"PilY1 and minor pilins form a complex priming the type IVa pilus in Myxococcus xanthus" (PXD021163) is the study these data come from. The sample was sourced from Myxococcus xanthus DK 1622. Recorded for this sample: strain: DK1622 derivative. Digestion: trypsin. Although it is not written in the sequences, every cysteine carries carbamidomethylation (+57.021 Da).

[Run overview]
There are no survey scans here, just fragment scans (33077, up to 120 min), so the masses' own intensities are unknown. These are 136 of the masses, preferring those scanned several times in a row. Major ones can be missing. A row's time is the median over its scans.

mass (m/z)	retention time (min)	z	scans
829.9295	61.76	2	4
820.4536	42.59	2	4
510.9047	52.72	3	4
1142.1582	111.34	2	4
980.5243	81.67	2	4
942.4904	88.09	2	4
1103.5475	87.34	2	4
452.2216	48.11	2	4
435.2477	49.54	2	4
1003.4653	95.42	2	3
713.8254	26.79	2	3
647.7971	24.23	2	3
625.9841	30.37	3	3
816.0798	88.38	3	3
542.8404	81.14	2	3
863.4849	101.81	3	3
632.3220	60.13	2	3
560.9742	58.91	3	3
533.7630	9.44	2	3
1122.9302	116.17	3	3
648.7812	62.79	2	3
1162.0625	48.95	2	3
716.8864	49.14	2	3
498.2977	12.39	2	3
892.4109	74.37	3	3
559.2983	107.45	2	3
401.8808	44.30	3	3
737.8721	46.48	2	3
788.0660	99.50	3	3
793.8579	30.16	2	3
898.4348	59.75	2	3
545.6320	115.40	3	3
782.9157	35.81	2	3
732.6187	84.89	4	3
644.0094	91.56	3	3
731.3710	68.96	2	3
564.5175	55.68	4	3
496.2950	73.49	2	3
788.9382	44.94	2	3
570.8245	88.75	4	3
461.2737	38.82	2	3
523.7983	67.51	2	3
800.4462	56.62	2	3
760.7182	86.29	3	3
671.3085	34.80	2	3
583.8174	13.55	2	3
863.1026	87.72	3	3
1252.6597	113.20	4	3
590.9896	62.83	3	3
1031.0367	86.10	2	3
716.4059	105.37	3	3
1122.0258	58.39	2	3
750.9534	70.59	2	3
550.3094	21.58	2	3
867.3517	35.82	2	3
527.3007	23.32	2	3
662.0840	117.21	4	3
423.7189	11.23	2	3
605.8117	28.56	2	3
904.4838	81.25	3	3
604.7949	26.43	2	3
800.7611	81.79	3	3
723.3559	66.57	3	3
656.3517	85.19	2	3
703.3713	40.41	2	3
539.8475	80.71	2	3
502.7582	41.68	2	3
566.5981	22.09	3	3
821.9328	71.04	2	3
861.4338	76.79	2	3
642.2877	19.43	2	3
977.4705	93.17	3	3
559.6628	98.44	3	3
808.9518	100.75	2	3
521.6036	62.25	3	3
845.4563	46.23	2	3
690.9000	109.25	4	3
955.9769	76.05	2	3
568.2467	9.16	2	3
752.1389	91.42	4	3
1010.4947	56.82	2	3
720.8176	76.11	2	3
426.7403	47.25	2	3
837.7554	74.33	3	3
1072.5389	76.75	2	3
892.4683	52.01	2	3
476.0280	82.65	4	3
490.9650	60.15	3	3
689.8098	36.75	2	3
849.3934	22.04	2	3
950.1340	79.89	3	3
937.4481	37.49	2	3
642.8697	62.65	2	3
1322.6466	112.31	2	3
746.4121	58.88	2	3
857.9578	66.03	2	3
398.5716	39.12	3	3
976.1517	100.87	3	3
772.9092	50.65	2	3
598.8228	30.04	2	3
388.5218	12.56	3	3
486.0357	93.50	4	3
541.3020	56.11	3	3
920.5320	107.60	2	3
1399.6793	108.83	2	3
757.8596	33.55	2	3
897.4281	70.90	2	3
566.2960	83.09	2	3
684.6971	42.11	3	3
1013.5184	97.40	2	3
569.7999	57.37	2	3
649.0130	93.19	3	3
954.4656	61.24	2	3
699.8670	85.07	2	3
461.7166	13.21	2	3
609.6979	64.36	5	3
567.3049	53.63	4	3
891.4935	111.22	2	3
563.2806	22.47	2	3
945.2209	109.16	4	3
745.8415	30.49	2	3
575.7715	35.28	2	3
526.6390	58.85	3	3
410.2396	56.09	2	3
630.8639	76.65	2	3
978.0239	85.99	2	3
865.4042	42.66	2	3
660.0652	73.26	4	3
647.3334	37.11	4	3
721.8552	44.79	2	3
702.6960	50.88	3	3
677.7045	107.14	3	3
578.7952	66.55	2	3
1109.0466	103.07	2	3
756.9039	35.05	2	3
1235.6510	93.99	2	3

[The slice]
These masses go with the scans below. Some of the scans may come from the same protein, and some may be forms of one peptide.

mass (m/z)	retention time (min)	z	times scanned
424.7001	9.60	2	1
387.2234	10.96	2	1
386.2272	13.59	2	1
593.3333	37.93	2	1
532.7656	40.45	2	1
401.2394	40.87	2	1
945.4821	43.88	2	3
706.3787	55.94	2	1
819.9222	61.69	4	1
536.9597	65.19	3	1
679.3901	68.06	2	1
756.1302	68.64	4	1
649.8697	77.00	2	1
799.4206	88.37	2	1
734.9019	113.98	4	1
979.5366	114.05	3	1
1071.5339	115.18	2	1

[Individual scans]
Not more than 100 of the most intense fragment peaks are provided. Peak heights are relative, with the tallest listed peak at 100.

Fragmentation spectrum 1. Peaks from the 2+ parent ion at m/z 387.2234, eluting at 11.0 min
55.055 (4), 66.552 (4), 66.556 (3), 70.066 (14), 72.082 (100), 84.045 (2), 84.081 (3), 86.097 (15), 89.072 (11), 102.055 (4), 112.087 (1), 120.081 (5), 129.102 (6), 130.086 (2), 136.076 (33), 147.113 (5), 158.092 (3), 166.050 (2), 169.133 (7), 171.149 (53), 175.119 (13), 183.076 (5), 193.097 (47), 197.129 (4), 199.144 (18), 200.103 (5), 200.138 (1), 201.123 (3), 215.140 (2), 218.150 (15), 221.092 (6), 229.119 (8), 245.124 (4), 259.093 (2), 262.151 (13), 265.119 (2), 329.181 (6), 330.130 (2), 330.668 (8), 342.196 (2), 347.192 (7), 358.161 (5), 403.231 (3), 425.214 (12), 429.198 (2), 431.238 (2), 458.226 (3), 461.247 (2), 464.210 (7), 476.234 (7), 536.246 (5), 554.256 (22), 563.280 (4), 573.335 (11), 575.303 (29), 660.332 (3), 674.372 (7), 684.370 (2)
Fragment annotation:
147.113 → y1
218.150 → y2
347.192 → y3
476.234 → y4
575.303 → y5
674.372 → y6
199.144 → b2
129.102 → y1-H2O
130.086 → y1-NH3
200.138 → y2-H2O
201.123 → y2-NH3
329.181 → y3-H2O
458.226 → y4-H2O
171.149 → a2
229.119 → int. VE
259.093 → int. EE
330.130 → int. EEA
358.161 → int. VEE
429.198 → int. VEEA
72.082 → immonium V
84.045 → immonium E-H2O
84.081 → immonium K-NH3
102.055 → immonium E
Shortlist:
#1 VVVEEAK, firm, 99%

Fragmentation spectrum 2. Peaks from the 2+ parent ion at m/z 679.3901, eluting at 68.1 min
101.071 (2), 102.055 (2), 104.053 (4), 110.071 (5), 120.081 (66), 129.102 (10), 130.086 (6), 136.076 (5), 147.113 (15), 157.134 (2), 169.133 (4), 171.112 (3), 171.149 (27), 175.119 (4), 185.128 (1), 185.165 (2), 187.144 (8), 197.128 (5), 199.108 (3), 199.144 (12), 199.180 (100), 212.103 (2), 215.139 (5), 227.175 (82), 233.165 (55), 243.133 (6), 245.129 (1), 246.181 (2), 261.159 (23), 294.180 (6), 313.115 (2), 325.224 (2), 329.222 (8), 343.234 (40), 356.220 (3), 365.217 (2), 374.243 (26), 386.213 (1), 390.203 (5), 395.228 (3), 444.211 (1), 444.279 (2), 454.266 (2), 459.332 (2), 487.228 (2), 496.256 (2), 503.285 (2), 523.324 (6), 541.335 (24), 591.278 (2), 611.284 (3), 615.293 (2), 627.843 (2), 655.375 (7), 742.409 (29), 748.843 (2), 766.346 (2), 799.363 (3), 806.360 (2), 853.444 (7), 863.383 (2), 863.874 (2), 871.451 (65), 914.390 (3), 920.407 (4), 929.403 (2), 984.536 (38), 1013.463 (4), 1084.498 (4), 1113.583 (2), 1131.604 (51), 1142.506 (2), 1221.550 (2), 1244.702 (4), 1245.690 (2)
Fragment annotation:
147.113 → y1
246.181 → y2
343.234 → y3
444.279 → y4
541.335 → y5
655.375 → y6
742.409 → y7
871.451 → y8
984.536 → y9
1131.604 → y10
227.175 → b2
374.243 → b3
129.102 → y1-H2O
130.086 → y1-NH3
325.224 → y3-H2O
523.324 → y5-H2O
853.444 → y8-H2O
1113.583 → y10-H2O
199.180 → a2
169.133 → int. PV-CO
171.112 → int. PT-CO
197.128 → int. PV
199.108 → int. PT
212.103 → int. NP
215.139 → int. IE-CO
233.165 → int. LF-CO
243.133 → int. IE
261.159 → int. LF
390.203 → int. FIE
395.228 → int. PTPV
444.211 → int. IESN
503.285 → int. LFIE
102.055 → immonium E
120.081 → immonium F
Shortlist:
#1 LLFIESNPTPVK, firm, 99%

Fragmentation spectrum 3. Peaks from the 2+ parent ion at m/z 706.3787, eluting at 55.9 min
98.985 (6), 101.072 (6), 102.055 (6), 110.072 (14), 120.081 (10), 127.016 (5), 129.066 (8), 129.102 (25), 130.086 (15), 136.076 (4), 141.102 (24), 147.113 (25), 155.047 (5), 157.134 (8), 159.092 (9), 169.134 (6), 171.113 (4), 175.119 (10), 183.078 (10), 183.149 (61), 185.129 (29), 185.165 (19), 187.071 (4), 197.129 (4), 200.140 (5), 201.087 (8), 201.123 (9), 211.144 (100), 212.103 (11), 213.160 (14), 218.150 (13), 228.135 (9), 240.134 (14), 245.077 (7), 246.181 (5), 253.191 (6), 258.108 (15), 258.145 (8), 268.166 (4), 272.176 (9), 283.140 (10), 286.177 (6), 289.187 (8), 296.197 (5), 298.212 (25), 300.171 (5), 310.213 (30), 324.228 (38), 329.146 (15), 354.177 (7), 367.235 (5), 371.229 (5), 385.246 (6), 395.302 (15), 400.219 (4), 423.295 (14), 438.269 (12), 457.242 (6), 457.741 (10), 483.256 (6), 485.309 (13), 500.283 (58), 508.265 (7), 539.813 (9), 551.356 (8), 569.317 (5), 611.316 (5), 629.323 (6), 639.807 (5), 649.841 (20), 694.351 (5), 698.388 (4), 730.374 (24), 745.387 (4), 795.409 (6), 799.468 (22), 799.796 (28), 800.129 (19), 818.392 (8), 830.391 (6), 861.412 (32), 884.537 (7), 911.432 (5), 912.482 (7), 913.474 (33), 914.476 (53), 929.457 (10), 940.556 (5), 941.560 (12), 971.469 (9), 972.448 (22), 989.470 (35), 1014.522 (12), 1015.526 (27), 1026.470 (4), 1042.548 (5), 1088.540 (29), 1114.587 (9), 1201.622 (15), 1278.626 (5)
Fragment annotation:
147.113 → y1
218.150 → y2
289.187 → y3
500.283 → y5
629.323 → y6
730.374 → y7
861.412 → y8
989.470 → y9
1088.540 → y10
1201.622 → y11
649.841 → y12++
211.144 → b2
324.228 → b3
423.295 → b4
551.356 → b5
912.482 → b8
129.102 → y1-H2O
130.086 → y1-NH3
200.140 → y2-H2O
201.123 → y2-NH3
483.256 → y5-NH3
611.316 → y6-H2O
971.469 → y9-H2O
972.448 → y9-NH3
183.149 → a2
395.302 → a4
185.165 → int. LV-CO
212.103 → int. PN
213.160 → int. LV
228.135 → int. VQ
283.140 → int. PNA
310.213 → int. PLV
354.177 → int. PNAA
438.269 → int. PLVQ
101.072 → immonium Q
102.055 → immonium E
Shortlist:
#1 LPLVQMTEPNAAK, good, 90%
Apparently also in the isolation window: LALVTPAGEVTPSR [z=2] - y1 175.119, b2 185.129, b3 298.212, y7 745.387, y9 913.474, y10 1014.522

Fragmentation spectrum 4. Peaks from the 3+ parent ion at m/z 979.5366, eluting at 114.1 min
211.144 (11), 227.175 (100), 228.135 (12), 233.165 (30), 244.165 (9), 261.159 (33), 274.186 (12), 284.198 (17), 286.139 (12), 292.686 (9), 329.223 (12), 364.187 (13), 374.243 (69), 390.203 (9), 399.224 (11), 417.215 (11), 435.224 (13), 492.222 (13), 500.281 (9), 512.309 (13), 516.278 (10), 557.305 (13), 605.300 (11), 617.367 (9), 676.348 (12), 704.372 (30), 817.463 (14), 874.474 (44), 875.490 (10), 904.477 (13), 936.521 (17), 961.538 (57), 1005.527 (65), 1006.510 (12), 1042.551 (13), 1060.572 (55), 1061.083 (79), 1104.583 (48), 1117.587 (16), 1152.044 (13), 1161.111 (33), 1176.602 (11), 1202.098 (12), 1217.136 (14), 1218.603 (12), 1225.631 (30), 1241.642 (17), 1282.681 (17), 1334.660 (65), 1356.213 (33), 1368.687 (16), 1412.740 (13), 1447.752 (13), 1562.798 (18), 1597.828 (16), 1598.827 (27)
Fragment annotation:
274.186 → y2
500.281 → y4
557.305 → y5
704.372 → y6
817.463 → y7
874.474 → y8
1005.527 → y9
1104.583 → y10
1241.642 → y11
1597.828 → y14
961.538 → y17++
1117.587 → y20++
1161.111 → y21++
1225.631 → y22++
227.175 → b2
374.243 → b3
1060.572 → b19++
904.477 → y16-NH3++
1217.136 → y22-NH3++
233.165 → int. LF-CO
261.159 → int. LF
390.203 → int. FIE
1061.083 → b19++ isotope
1598.827 → y14 isotope
Shortlist:
#1 LLFIESNPTPVKWGLHVMGLFGPEVR, firm, 99%

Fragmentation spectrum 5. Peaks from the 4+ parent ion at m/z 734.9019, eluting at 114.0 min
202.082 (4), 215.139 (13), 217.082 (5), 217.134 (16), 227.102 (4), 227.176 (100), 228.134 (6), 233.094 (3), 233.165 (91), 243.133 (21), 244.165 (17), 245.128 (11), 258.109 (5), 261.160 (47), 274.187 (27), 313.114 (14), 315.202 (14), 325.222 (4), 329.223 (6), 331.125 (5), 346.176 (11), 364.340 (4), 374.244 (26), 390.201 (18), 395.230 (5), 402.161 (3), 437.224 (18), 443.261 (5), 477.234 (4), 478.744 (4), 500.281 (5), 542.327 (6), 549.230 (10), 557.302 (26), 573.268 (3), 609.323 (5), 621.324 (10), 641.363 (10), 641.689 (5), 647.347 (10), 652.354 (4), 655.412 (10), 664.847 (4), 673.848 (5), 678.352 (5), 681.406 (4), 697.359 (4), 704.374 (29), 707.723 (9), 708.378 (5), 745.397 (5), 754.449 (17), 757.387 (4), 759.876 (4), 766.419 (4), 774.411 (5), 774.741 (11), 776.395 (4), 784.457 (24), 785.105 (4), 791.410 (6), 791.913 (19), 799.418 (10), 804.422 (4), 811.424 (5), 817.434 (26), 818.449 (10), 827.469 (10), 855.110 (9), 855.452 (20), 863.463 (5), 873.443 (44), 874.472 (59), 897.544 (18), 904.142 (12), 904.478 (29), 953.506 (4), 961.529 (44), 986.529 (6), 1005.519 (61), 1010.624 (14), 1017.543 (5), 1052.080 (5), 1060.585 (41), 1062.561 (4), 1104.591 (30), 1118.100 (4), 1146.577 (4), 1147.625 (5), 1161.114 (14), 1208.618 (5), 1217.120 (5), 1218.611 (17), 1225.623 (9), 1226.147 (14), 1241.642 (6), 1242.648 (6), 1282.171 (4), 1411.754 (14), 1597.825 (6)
The same neutral mass as scan 4, in a different charge state and at about the same time. Shared peaks include scan 4's y8, y9, y10, y11, y14, y17++, y21++ and y22++.
Fragment annotation:
274.187 → y2
500.281 → y4
557.302 → y5
704.374 → y6
874.472 → y8
1005.519 → y9
1104.591 → y10
1241.642 → y11
621.324 → y11++
1411.754 → y13
1597.825 → y14
799.418 → y14++
863.463 → y15++
961.529 → y17++
641.363 → y17+++
745.397 → y20+++
1161.114 → y21++
774.411 → y21+++
1225.623 → y22++
1282.171 → y23++
855.110 → y23+++
904.142 → y24+++
227.176 → b2
374.244 → b3
817.434 → b7
1060.585 → b19++
904.478 → y16-NH3++
1052.080 → y19-NH3++
1217.120 → y22-NH3++
202.082 → int. SN
215.139 → int. IE-CO
217.082 → int. ES
227.102 → int. PE
233.165 → int. LF-CO
243.133 → int. IE
261.160 → int. LF
313.114 → int. ESN-H2O
325.222 → int. PVK
331.125 → int. ESN
390.201 → int. FIE
395.230 → int. PTPV
477.234 → int. FIES
681.406 → int. PVKWGL
774.741 → y21+++ isotope
855.452 → y23+++ isotope
1242.648 → y11 isotope
Shortlist:
#1 LLFIESNPTPVKWGLHVMGLFGPEVR, firm, 99%
Apparently also in the isolation window: GSEQFPFGGEGVLIELVQAPK [z=3] - y2 244.165, y3 315.202, b4 402.161, y4 443.261, y5 542.327, b5 549.230, y6 655.412, y7 784.457, y8 897.544, y9 1010.624

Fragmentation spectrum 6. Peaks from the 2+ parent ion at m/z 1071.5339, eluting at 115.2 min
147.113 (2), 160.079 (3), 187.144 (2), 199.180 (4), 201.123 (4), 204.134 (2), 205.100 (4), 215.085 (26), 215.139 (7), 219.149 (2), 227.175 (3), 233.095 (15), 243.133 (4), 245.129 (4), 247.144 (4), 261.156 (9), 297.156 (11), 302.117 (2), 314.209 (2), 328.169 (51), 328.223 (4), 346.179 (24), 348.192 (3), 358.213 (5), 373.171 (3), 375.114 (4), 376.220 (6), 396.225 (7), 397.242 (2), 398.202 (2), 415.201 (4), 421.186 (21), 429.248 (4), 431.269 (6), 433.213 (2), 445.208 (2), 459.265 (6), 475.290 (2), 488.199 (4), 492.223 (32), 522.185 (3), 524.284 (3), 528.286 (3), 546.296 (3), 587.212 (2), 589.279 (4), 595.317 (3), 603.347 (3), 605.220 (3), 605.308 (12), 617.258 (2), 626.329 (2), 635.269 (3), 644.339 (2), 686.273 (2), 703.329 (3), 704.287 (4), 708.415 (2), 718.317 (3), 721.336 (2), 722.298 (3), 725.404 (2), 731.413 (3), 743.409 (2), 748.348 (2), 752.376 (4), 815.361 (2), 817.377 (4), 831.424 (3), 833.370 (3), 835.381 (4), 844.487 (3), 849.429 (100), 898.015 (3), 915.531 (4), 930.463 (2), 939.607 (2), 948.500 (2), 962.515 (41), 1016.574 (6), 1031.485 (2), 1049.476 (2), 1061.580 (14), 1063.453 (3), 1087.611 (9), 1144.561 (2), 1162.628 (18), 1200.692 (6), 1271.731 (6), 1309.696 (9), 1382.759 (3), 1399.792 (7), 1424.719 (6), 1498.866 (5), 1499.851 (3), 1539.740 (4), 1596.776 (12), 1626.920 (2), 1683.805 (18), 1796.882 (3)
Fragment annotation:
147.113 → y1
204.134 → y2
261.156 → y3
421.186 → y4
492.223 → y5
605.308 → y6
752.376 → y7
849.429 → y8
962.515 → y9
1061.580 → y10
1162.628 → y11
1309.696 → y12
1424.719 → y13
1539.740 → y14
1596.776 → y15
1683.805 → y16
1796.882 → y17
233.095 → b2
346.179 → b3
459.265 → b4
546.296 → b5
833.370 → b8
215.085 → b2-H2O
328.169 → b3-H2O
528.286 → b5-H2O
815.361 → b8-H2O
205.100 → a2
431.269 → a4
187.144 → int. TL-CO
199.180 → int. LL-CO
201.123 → int. LS
215.139 → int. TL
227.175 → int. LL
245.129 → int. PF
314.209 → int. LLS
328.223 → int. TLL
358.213 → int. LPF
373.171 → int. LSGD
375.114 → int. SGDD
429.248 → int. PFIA
589.279 → int. PFIAC
Shortlist:
#1 MTLLSGDDFTVLPFIACGGK, firm, 99%
Apparently also in the isolation window: VFTPAQVQALATALQQVTQK [z=2] - b2 247.144, b3 348.192, y3 376.220, y4 475.290, y5 603.347, b6 644.339, b7 743.409, y7 844.487, y8 915.531, y9 1016.574, y10 1087.611, y11 1200.692, y12 1271.731, y13 1399.792, y14 1498.866, y15 1626.920

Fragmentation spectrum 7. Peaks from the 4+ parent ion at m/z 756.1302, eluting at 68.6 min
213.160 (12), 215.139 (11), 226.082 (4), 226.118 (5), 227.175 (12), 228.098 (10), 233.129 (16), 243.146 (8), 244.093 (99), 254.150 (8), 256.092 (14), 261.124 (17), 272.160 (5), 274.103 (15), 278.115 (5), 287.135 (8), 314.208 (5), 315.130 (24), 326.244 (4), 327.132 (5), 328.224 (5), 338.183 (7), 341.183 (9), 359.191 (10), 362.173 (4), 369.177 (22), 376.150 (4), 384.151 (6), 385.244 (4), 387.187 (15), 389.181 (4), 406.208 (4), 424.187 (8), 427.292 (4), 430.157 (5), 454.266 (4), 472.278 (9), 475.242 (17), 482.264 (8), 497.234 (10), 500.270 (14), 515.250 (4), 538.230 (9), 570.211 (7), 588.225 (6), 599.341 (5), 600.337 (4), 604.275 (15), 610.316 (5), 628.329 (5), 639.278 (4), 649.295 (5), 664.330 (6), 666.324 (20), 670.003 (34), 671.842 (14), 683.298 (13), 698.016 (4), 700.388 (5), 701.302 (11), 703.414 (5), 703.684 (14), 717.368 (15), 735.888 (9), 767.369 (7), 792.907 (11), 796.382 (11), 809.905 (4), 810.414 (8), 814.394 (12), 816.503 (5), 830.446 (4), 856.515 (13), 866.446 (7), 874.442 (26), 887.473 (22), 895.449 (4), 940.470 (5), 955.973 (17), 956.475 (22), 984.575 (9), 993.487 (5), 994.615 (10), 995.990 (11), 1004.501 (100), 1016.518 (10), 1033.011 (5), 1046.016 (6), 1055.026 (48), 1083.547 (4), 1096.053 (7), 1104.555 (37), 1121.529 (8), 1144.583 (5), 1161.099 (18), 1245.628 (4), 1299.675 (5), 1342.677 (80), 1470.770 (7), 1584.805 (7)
Fragment annotation:
338.183 → y2
475.242 → y3
717.368 → y5
359.191 → y5++
830.446 → y6
887.473 → y7
1016.518 → y8
1144.583 → y9
1245.628 → y10
1342.677 → y11
671.842 → y11++
1470.770 → y12
735.888 → y12++
1584.805 → y13
792.907 → y13++
874.442 → y14++
955.973 → y15++
1004.501 → y16++
670.003 → y16+++
1055.026 → y17++
703.684 → y17+++
1104.555 → y18++
1161.099 → y19++
244.093 → b3
315.130 → b4
430.157 → b5
588.225 → b7
814.394 → b9
895.449 → b25+++
995.990 → y16-NH3++
1046.016 → y17-H2O++
1096.053 → y18-NH3++
226.082 → b3-H2O
570.211 → b7-H2O
683.298 → b8-H2O
796.382 → b9-H2O
287.135 → a4
213.160 → int. IV
215.139 → int. TL
227.175 → int. LI
233.129 → int. PY-CO
243.146 → int. NK
254.150 → int. GTL-H2O
256.092 → int. DGT-H2O
261.124 → int. PY
272.160 → int. GTL
274.103 → int. DGT
278.115 → int. YN
314.208 → int. IVT
326.244 → int. LIV
327.132 → int. YY
328.224 → int. TLI
362.173 → int. TPY
385.244 → int. GTLI
387.187 → int. DGTL
406.208 → int. YNK
424.187 → int. PYY
427.292 → int. TLIV
538.230 → int. PYYN
666.324 → int. PYYNK
956.475 → y15++ isotope
Shortlist:
#1 DAGADGTLIVTPYYNKPTQEGLLEHYR, firm, 99%

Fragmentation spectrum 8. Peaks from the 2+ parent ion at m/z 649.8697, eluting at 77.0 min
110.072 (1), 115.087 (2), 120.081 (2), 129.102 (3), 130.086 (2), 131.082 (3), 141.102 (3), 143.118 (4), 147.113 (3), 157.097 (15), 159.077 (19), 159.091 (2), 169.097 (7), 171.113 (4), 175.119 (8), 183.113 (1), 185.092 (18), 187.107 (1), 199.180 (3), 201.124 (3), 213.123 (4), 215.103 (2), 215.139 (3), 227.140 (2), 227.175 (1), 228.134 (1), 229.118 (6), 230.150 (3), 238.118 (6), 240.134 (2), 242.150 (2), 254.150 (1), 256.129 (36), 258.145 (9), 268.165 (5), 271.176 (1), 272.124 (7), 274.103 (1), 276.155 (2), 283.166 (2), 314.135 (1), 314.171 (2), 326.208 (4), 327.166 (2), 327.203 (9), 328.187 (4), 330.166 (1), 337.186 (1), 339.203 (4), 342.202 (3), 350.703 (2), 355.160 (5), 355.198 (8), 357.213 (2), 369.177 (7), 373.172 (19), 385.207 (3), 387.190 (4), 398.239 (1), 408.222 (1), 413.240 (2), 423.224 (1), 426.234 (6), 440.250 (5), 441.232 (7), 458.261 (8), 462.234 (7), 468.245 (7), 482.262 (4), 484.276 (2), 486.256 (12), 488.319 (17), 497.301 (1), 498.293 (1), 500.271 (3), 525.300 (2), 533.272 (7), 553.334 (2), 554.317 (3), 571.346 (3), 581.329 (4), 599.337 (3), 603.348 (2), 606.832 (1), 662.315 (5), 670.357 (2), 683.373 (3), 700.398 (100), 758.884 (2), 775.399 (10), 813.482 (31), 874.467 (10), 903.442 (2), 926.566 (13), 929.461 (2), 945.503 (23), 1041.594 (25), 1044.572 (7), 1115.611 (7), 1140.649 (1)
Fragment annotation:
175.119 → y1
488.319 → y4
603.348 → y5
700.398 → y6
350.703 → y6++
813.482 → y7
926.566 → y8
1041.594 → y9
159.077 → b2
258.145 → b3
373.172 → b4
486.256 → b5
599.337 → b6
271.176 → y2-NH3
683.373 → y6-NH3
398.239 → y7-H2O++
240.134 → b3-H2O
355.160 → b4-H2O
468.245 → b5-H2O
581.329 → b6-H2O
131.082 → a2
230.150 → a3
458.261 → a5
571.346 → a6
129.102 → int. GV-CO
157.097 → int. GV
183.113 → int. TV-H2O
187.107 → int. VD-CO
199.180 → int. LL-CO
201.124 → int. TV
215.103 → int. VD
227.175 → int. LL
229.118 → int. DL
272.124 → int. GVD
314.135 → int. PDT
328.187 → int. VDL
342.202 → int. DLL
385.207 → int. GVDL
Shortlist:
#1 TGVDLLPDTVLR, firm, 99%
Apparently also in the isolation window: SPAVAVLEAWEK [z=2] - y1 147.113, b2 185.092, b3 256.129, y2 276.155, b4 355.198, b5 426.234, y3 462.234, b6 525.300, y4 533.272, y5 662.315, y6 775.399, y7 874.467, y8 945.503, y9 1044.572, y10 1115.611

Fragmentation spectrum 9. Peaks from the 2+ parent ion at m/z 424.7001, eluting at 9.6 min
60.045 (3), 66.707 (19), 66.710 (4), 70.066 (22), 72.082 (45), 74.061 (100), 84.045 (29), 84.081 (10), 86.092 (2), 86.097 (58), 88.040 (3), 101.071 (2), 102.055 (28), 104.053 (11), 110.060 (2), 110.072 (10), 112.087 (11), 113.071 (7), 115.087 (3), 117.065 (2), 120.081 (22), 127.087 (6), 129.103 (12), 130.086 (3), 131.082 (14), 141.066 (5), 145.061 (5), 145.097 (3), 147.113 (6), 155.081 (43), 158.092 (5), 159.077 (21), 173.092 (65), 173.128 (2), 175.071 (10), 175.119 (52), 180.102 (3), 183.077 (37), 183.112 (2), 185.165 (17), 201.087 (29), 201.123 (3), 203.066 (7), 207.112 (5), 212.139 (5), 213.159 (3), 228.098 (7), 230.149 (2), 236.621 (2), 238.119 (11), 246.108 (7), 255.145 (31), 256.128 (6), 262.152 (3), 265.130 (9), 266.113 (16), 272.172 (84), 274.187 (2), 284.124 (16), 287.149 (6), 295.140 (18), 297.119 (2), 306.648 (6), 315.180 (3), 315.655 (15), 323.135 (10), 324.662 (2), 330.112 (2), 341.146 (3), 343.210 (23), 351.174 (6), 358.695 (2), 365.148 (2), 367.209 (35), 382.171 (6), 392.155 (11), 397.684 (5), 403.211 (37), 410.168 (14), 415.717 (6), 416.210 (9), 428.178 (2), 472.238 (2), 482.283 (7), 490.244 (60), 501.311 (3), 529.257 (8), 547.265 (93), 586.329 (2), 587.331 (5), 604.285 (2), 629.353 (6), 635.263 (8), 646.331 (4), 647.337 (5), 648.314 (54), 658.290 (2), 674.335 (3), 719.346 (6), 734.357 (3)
Fragment annotation:
175.119 → y1
272.172 → y2
403.211 → y3
490.244 → y4
547.265 → y5
648.314 → y6
324.662 → y6++
719.346 → y7
201.087 → b2
158.092 → y1-NH3
255.145 → y2-NH3
472.238 → y4-H2O
236.621 → y4-H2O++
529.257 → y5-H2O
265.130 → y5-H2O++
315.655 → y6-H2O++
351.174 → y7-H2O++
183.077 → b2-H2O
284.124 → b3-H2O
341.146 → b4-H2O
428.178 → b5-H2O
102.055 → a1
173.092 → a2
117.065 → int. GS-CO
131.082 → int. TG-CO
141.066 → int. TG-H2O
145.061 → int. GS
159.077 → int. TG
228.098 → int. TGS-H2O
246.108 → int. TGS
60.045 → immonium S
70.066 → immonium P
74.061 → immonium T
84.045 → immonium E-H2O
104.053 → immonium M
112.087 → immonium R-NH3
Shortlist:
#1 EATGSMPR, firm, 99%

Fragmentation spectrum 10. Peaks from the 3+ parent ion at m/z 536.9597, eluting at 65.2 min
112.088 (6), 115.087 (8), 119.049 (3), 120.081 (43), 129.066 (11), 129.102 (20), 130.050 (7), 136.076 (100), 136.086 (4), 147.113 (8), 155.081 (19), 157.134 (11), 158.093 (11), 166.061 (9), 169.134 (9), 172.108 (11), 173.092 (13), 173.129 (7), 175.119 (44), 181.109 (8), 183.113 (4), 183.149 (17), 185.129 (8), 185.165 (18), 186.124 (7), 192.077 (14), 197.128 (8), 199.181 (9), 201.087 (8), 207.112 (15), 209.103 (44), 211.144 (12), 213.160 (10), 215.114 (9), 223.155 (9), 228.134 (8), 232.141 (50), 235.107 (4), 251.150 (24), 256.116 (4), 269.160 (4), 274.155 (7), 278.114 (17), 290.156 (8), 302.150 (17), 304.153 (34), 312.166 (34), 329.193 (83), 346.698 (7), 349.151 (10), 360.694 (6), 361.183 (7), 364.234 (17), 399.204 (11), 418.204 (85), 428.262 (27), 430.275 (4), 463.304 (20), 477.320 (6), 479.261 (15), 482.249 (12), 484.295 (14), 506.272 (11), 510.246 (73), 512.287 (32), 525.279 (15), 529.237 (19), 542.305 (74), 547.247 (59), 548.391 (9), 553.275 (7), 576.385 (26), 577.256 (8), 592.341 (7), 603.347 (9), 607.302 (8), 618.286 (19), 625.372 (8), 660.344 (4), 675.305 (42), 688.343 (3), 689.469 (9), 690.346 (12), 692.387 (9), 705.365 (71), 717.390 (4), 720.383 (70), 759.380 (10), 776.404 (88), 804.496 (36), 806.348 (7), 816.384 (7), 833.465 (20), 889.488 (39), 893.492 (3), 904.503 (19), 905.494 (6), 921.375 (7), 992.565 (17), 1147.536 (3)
Fragment annotation:
175.119 → y1
232.141 → y2
329.193 → y3
428.262 → y4
542.305 → y5
705.365 → y6
776.404 → y7
889.488 → y8
209.103 → b2
510.246 → b5
607.302 → b6
304.153 → b6++
720.383 → b7
360.694 → b7++
833.465 → b8
904.503 → b9
158.093 → y1-NH3
215.114 → y2-NH3
312.166 → y3-NH3
525.279 → y5-NH3
688.343 → y6-NH3
759.380 → y7-NH3
181.109 → a2
482.249 → a5
692.387 → a7
155.081 → int. PG
157.134 → int. IA-CO
169.134 → int. VP-CO
183.149 → int. PI-CO
185.129 → int. IA
197.128 → int. VP
207.112 → int. AY-CO
211.144 → int. PI
235.107 → int. AY
278.114 → int. YN
302.150 → int. PGF
349.151 → int. AYN
399.204 → int. PGFP
512.287 → int. PGFPI
625.372 → int. PGFPII
112.088 → immonium R-NH3
120.081 → immonium F
136.076 → immonium Y
Shortlist:
#1 AHPGFPIIAYNVPGR, firm, 99%
Apparently also in the isolation window: VLIHLIDMGAEGEGR [z=3] - b2 213.160, y3 361.183, y4 418.204, b4 463.304, y5 547.247, b5 576.385, y6 618.286, y7 675.305, b6 689.469, b7 804.496, y8 806.348, y9 921.375, b9 992.565, y11 1147.536

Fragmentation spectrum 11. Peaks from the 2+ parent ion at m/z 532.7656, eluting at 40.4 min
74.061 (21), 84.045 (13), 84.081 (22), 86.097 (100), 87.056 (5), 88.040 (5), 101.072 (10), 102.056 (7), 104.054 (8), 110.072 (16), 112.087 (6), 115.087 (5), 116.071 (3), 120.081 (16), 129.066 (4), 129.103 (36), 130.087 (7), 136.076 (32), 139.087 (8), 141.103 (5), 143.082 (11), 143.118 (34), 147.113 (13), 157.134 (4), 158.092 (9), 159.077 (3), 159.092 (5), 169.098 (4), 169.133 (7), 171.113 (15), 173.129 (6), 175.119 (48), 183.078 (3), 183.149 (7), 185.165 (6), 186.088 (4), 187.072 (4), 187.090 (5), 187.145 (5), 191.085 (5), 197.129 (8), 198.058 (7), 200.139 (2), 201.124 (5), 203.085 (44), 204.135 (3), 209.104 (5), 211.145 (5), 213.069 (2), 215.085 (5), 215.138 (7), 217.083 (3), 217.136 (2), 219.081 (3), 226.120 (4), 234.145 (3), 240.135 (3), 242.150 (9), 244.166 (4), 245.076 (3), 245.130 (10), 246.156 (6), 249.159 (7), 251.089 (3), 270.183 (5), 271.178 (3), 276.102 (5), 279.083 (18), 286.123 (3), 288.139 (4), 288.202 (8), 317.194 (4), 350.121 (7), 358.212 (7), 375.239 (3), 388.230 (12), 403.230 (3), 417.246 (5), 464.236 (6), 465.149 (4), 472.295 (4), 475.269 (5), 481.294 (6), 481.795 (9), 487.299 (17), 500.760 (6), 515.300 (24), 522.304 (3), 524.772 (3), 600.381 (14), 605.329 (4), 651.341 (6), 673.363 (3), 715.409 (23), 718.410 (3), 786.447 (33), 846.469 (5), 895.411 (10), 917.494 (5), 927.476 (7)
Fragment annotation:
175.119 → y1
246.156 → y2
317.194 → y3
388.230 → y4
487.299 → y5
600.381 → y6
715.409 → y7
358.212 → y7++
786.447 → y8
917.494 → y9
279.083 → b2
350.121 → b3
465.149 → b4
158.092 → y1-NH3
215.085 → b2-CH4SO
286.123 → b3-CH4SO
251.089 → a2
242.150 → int. VAA
86.097 → immonium L/I
88.040 → immonium D
104.054 → immonium M
112.087 → immonium R-NH3
Shortlist:
#1 M(ox)MADLVAAAR, good, 90%
#2 MM(ox)ADLVAAAR, speculative, 5%

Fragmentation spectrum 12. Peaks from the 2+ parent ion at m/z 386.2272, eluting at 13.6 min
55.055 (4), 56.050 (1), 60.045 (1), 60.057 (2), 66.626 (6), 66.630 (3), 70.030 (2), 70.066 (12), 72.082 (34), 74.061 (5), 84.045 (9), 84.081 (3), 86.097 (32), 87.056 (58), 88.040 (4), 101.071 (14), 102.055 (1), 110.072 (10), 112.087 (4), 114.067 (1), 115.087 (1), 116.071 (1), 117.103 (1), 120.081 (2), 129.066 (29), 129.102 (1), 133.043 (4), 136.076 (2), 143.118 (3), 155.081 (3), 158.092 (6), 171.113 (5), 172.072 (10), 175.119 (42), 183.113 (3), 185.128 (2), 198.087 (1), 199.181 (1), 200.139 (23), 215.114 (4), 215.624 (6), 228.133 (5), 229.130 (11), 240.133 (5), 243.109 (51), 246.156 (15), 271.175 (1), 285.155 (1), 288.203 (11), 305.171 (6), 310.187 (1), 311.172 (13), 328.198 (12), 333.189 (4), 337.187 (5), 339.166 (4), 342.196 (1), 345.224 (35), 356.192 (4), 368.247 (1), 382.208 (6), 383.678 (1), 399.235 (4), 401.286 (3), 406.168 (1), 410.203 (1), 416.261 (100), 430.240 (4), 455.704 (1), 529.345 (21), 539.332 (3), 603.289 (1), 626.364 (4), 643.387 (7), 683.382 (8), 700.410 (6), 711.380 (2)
Fragment annotation:
175.119 → y1
246.156 → y2
345.224 → y3
416.261 → y4
529.345 → y5
643.387 → y6
700.410 → y7
129.066 → b2
243.109 → b3
356.192 → b4
158.092 → y1-NH3
229.130 → y2-NH3
328.198 → y3-NH3
399.235 → y4-NH3
626.364 → y6-NH3
683.382 → y7-NH3
342.196 → y7-NH3++
339.166 → b4-NH3
410.203 → b5-NH3
101.071 → a2
215.114 → a3
143.118 → int. AV-CO
171.113 → int. AV
172.072 → int. GN
185.128 → int. IA
200.139 → int. NI-CO
228.133 → int. NI
285.155 → int. GNI
72.082 → immonium V
86.097 → immonium L/I
87.056 → immonium N
112.087 → immonium R-NH3
Shortlist:
#1 AGNIAVAR, firm, 99%

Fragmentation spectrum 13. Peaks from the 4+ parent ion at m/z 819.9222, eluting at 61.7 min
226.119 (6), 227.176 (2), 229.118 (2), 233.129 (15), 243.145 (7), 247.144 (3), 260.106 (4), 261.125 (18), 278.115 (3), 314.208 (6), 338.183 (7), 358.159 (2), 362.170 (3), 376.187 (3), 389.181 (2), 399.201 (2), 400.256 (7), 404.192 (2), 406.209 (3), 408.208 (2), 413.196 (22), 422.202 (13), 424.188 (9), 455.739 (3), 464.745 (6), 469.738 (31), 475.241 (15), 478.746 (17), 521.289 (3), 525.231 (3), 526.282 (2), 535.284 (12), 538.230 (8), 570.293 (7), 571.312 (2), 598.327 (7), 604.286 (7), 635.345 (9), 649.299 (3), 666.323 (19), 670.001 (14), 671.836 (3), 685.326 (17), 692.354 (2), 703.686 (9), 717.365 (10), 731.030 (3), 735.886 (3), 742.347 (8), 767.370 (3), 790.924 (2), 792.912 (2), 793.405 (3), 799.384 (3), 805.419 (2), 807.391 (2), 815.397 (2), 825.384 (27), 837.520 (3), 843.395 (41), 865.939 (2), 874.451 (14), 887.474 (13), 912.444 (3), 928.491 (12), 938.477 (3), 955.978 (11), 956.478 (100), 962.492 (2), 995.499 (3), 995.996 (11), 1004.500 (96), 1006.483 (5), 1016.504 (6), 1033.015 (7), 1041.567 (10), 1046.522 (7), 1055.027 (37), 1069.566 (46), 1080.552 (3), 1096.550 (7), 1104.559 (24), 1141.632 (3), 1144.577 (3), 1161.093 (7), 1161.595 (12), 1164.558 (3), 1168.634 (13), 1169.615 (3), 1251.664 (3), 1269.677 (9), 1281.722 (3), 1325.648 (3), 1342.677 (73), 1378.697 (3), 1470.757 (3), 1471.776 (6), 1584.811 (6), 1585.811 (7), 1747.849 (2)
Against scan 7, this peptide measures about 255.17 Da heavier. Shared peaks include scan 7's y14++, y15++, y16++, y16+++, y17++, y17+++, y18++ and y19++. Moved by the same mass: scan 7's b4 to 570.293 (b6 here), b5 to 685.326 (b7 here), b7 to 843.395 (b9 here), b9 to 1069.566 (b11 here).
Fragment annotation:
338.183 → y2
475.241 → y3
604.286 → y4
717.365 → y5
887.474 → y7
1016.504 → y8
1144.577 → y9
1342.677 → y11
671.836 → y11++
1470.757 → y12
735.886 → y12++
1584.811 → y13
792.912 → y13++
874.451 → y14++
955.978 → y15++
1004.500 → y16++
670.001 → y16+++
1055.027 → y17++
703.686 → y17+++
1104.559 → y18++
1161.093 → y19++
570.293 → b6
685.326 → b7
742.347 → b8
843.395 → b9
422.202 → b9++
956.478 → b10
478.746 → b10++
1069.566 → b11
535.284 → b11++
1168.634 → b12
1269.677 → b13
635.345 → b13++
1325.648 → y11-NH3
865.939 → y14-NH3++
995.499 → y16-H2O++
995.996 → y16-NH3++
1046.522 → y17-NH3++
825.384 → b9-H2O
413.196 → b9-H2O++
938.477 → b10-H2O
469.738 → b10-H2O++
526.282 → b11-H2O++
1251.664 → b13-H2O
815.397 → a9
928.491 → a10
1041.567 → a11
227.176 → int. LI
233.129 → int. PY-CO
243.145 → int. NK
261.125 → int. PY
278.115 → int. YN
314.208 → int. IVT
362.170 → int. TPY
406.209 → int. YNK
424.188 → int. PYY
525.231 → int. TPYY
538.230 → int. PYYN
666.323 → int. PYYNK
1161.595 → y19++ isotope
1585.811 → y13 isotope
Shortlist:
#1 VRDAGADGTLIVTPYYNKPTQEGLLEHYR, firm, 99%

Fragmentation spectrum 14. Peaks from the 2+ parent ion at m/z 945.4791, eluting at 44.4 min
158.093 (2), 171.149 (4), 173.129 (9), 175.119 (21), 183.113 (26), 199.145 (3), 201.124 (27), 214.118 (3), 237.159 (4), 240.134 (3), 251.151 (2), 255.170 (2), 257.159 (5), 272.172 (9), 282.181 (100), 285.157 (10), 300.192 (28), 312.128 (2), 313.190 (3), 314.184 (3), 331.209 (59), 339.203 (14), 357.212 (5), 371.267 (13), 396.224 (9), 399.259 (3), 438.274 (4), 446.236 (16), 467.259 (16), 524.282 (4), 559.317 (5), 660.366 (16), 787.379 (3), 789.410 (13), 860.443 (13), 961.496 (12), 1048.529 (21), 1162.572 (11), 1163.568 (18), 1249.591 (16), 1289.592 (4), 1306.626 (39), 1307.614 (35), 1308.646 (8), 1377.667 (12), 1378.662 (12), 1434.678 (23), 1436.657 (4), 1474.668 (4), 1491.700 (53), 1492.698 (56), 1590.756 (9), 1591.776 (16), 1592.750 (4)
Fragment annotation:
175.119 → y1
331.209 → y3
446.236 → y4
559.317 → y5
660.366 → y6
789.410 → y7
860.443 → y8
961.496 → y9
1048.529 → y10
1162.572 → y11
1249.591 → y12
1306.626 → y13
1377.667 → y14
1434.678 → y15
1491.700 → y16
1590.756 → y17
201.124 → b2
300.192 → b3
399.259 → b4
158.093 → y1-NH3
257.159 → y2-NH3
314.184 → y3-NH3
1289.592 → y13-NH3
1474.668 → y16-NH3
787.379 → y17-NH3++
183.113 → b2-H2O
282.181 → b3-H2O
438.274 → b5-H2O
173.129 → a2
371.267 → a4
171.149 → int. VV-CO
199.145 → int. VV
214.118 → int. VGG
285.157 → int. VGGA
357.212 → int. TVVG
1378.662 → y14 isotope
1492.698 → y16 isotope
Shortlist:
#1 VTVVGGAGSNSTAETIDGVR, firm, 99%

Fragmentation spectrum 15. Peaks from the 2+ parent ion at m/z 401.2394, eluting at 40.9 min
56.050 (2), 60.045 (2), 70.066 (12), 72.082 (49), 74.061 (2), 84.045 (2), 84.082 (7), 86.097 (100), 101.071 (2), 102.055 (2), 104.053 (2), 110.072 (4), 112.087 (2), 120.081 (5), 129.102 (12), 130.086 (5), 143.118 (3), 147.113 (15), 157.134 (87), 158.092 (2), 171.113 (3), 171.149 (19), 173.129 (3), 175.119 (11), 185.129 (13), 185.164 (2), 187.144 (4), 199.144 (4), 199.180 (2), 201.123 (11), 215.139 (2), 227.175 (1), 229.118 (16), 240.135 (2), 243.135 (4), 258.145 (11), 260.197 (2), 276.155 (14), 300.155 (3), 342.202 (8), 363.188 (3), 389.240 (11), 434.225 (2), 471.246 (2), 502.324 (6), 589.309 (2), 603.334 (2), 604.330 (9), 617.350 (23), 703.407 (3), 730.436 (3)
Fragment annotation:
147.113 → y1
276.155 → y2
389.240 → y3
502.324 → y4
617.350 → y5
730.436 → y6
185.129 → b2
300.155 → b3
129.102 → y1-H2O
130.086 → y1-NH3
258.145 → y2-H2O
157.134 → a2
199.180 → int. IL-CO
201.123 → int. ID-CO
215.139 → int. LE-CO
227.175 → int. IL
229.118 → int. ID
243.135 → int. LE
342.202 → int. IDI
471.246 → int. DILE
84.045 → immonium E-H2O
84.082 → immonium K-NH3
86.097 → immonium L/I
102.055 → immonium E
Shortlist:
#1 AIDILEK, firm, 99%

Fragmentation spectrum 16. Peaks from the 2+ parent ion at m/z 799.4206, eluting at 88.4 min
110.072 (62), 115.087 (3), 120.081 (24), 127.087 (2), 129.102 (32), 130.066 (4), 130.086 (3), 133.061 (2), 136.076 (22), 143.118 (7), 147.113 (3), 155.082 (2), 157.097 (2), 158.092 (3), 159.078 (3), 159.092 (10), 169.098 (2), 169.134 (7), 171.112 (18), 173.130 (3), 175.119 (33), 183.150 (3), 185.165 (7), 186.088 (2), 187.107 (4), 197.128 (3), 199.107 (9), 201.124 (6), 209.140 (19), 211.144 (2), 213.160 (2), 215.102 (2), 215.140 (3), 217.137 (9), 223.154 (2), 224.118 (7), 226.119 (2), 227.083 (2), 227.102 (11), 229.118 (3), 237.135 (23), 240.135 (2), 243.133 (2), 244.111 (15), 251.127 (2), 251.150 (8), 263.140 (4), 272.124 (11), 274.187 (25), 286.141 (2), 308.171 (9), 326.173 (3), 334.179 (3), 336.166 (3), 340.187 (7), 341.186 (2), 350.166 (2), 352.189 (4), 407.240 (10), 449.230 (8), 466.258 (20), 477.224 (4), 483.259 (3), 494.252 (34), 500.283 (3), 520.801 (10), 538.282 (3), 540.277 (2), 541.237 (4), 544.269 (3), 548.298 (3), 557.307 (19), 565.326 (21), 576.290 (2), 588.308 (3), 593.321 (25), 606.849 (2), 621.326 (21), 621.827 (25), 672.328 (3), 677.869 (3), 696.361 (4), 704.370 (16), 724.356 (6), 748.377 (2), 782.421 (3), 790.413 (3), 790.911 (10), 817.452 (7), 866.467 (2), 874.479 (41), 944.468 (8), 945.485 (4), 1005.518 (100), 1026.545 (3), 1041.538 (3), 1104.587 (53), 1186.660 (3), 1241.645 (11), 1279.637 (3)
Compared with scan 5, the neutral mass is about 1338.75 Da lighter. Recurring here: scan 5's y4, y5, y6, y8, y9, y10, y11 and y11++.
Fragment annotation:
175.119 → y1
274.187 → y2
500.283 → y4
557.307 → y5
704.370 → y6
817.452 → y7
874.479 → y8
1005.518 → y9
1104.587 → y10
1241.645 → y11
621.326 → y11++
677.869 → y12++
244.111 → b2
494.252 → b4
593.321 → b5
724.356 → b6
1041.538 → b9
158.092 → y1-NH3
483.259 → y4-NH3
540.277 → y5-NH3
466.258 → a4
565.326 → a5
696.361 → a6
790.413 → precursor-H2O++
790.911 → precursor-NH3++
127.087 → int. GP-CO
143.118 → int. GL-CO
155.082 → int. GP
171.112 → int. GL
199.107 → int. PE-CO
201.124 → int. EV-CO
209.140 → int. HV-CO
223.154 → int. LH-CO
227.102 → int. PE
229.118 → int. EV
237.135 → int. HV
251.150 → int. LH
308.171 → int. GLH
326.173 → int. PEV
407.240 → int. GLHV
110.072 → immonium H
120.081 → immonium F
159.092 → immonium W
621.827 → y11++ isotope
Shortlist:
#1 WGLHVMGLFGPEVR, firm, 99%

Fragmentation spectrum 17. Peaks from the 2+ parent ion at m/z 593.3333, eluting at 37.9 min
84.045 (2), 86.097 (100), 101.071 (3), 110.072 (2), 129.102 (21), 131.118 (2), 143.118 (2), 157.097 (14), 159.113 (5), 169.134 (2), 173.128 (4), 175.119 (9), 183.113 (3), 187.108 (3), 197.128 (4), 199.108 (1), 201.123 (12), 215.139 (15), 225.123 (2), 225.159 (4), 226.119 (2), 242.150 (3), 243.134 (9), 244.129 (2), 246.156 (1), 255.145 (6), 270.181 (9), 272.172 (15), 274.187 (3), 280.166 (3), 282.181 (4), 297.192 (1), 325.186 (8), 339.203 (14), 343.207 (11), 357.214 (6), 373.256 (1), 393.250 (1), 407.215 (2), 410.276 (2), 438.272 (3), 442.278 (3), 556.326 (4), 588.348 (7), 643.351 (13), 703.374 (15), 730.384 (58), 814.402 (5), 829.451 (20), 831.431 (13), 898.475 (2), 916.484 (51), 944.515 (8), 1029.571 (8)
Fragment annotation:
175.119 → y1
272.172 → y2
343.207 → y3
442.278 → y4
556.326 → y5
643.351 → y6
730.384 → y7
829.451 → y8
916.484 → y9
1029.571 → y10
157.097 → b2
270.181 → b3
357.214 → b4
255.145 → y2-NH3
898.475 → y9-H2O
339.203 → b4-H2O
438.272 → b5-H2O
129.102 → a2
159.113 → int. SV-CO
173.128 → int. IS-CO
183.113 → int. IS-H2O
187.108 → int. SV
201.123 → int. IS
86.097 → immonium L/I
Shortlist:
#1 GVISVSSNVAPR, firm, 99%
Apparently also in the isolation window: ELLQDSQVVR [z=2] - b2 243.134, y2 274.187, y3 373.256, y5 588.348, y6 703.374, y7 831.431, y8 944.515

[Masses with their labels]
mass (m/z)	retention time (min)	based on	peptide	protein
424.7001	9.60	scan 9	EATGSMPR	dapA
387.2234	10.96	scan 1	VVVEEAK	dapA
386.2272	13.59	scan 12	AGNIAVAR	dapA
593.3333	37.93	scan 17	GVISVSSNVAPR	dapA
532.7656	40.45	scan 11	M(ox)MADLVAAAR (site uncertain)	dapA
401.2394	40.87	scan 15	AIDILEK	dapA
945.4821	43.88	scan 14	VTVVGGAGSNSTAETIDGVR	dapA
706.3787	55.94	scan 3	LPLVQMTEPNAAK	dapA
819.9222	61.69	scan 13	VRDAGADGTLIVTPYYNKPTQEGLLEHYR	dapA
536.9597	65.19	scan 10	AHPGFPIIAYNVPGR	dapA
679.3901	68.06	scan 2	LLFIESNPTPVK	dapA
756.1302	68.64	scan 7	DAGADGTLIVTPYYNKPTQEGLLEHYR	dapA
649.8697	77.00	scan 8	TGVDLLPDTVLR	dapA
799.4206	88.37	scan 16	WGLHVMGLFGPEVR	dapA
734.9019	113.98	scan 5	LLFIESNPTPVKWGLHVMGLFGPEVR	dapA
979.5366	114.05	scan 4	LLFIESNPTPVKWGLHVMGLFGPEVR	dapA
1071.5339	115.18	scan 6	MTLLSGDDFTVLPFIACGGK	dapA

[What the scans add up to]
- Scans 1, 2, 3, 4, 5, 6, 7, 8, 9, 10, 11, 12, 13, 14, 15, 16 and 17: 16 peptides of 4-hydroxy-tetrahydrodipicolinate synthase (dapA, Q1CZV8). These scans cover residues 63-69, 72-91, 93-121, 126-152, 164-178, 183-232 and 244-282 of its 295 residues.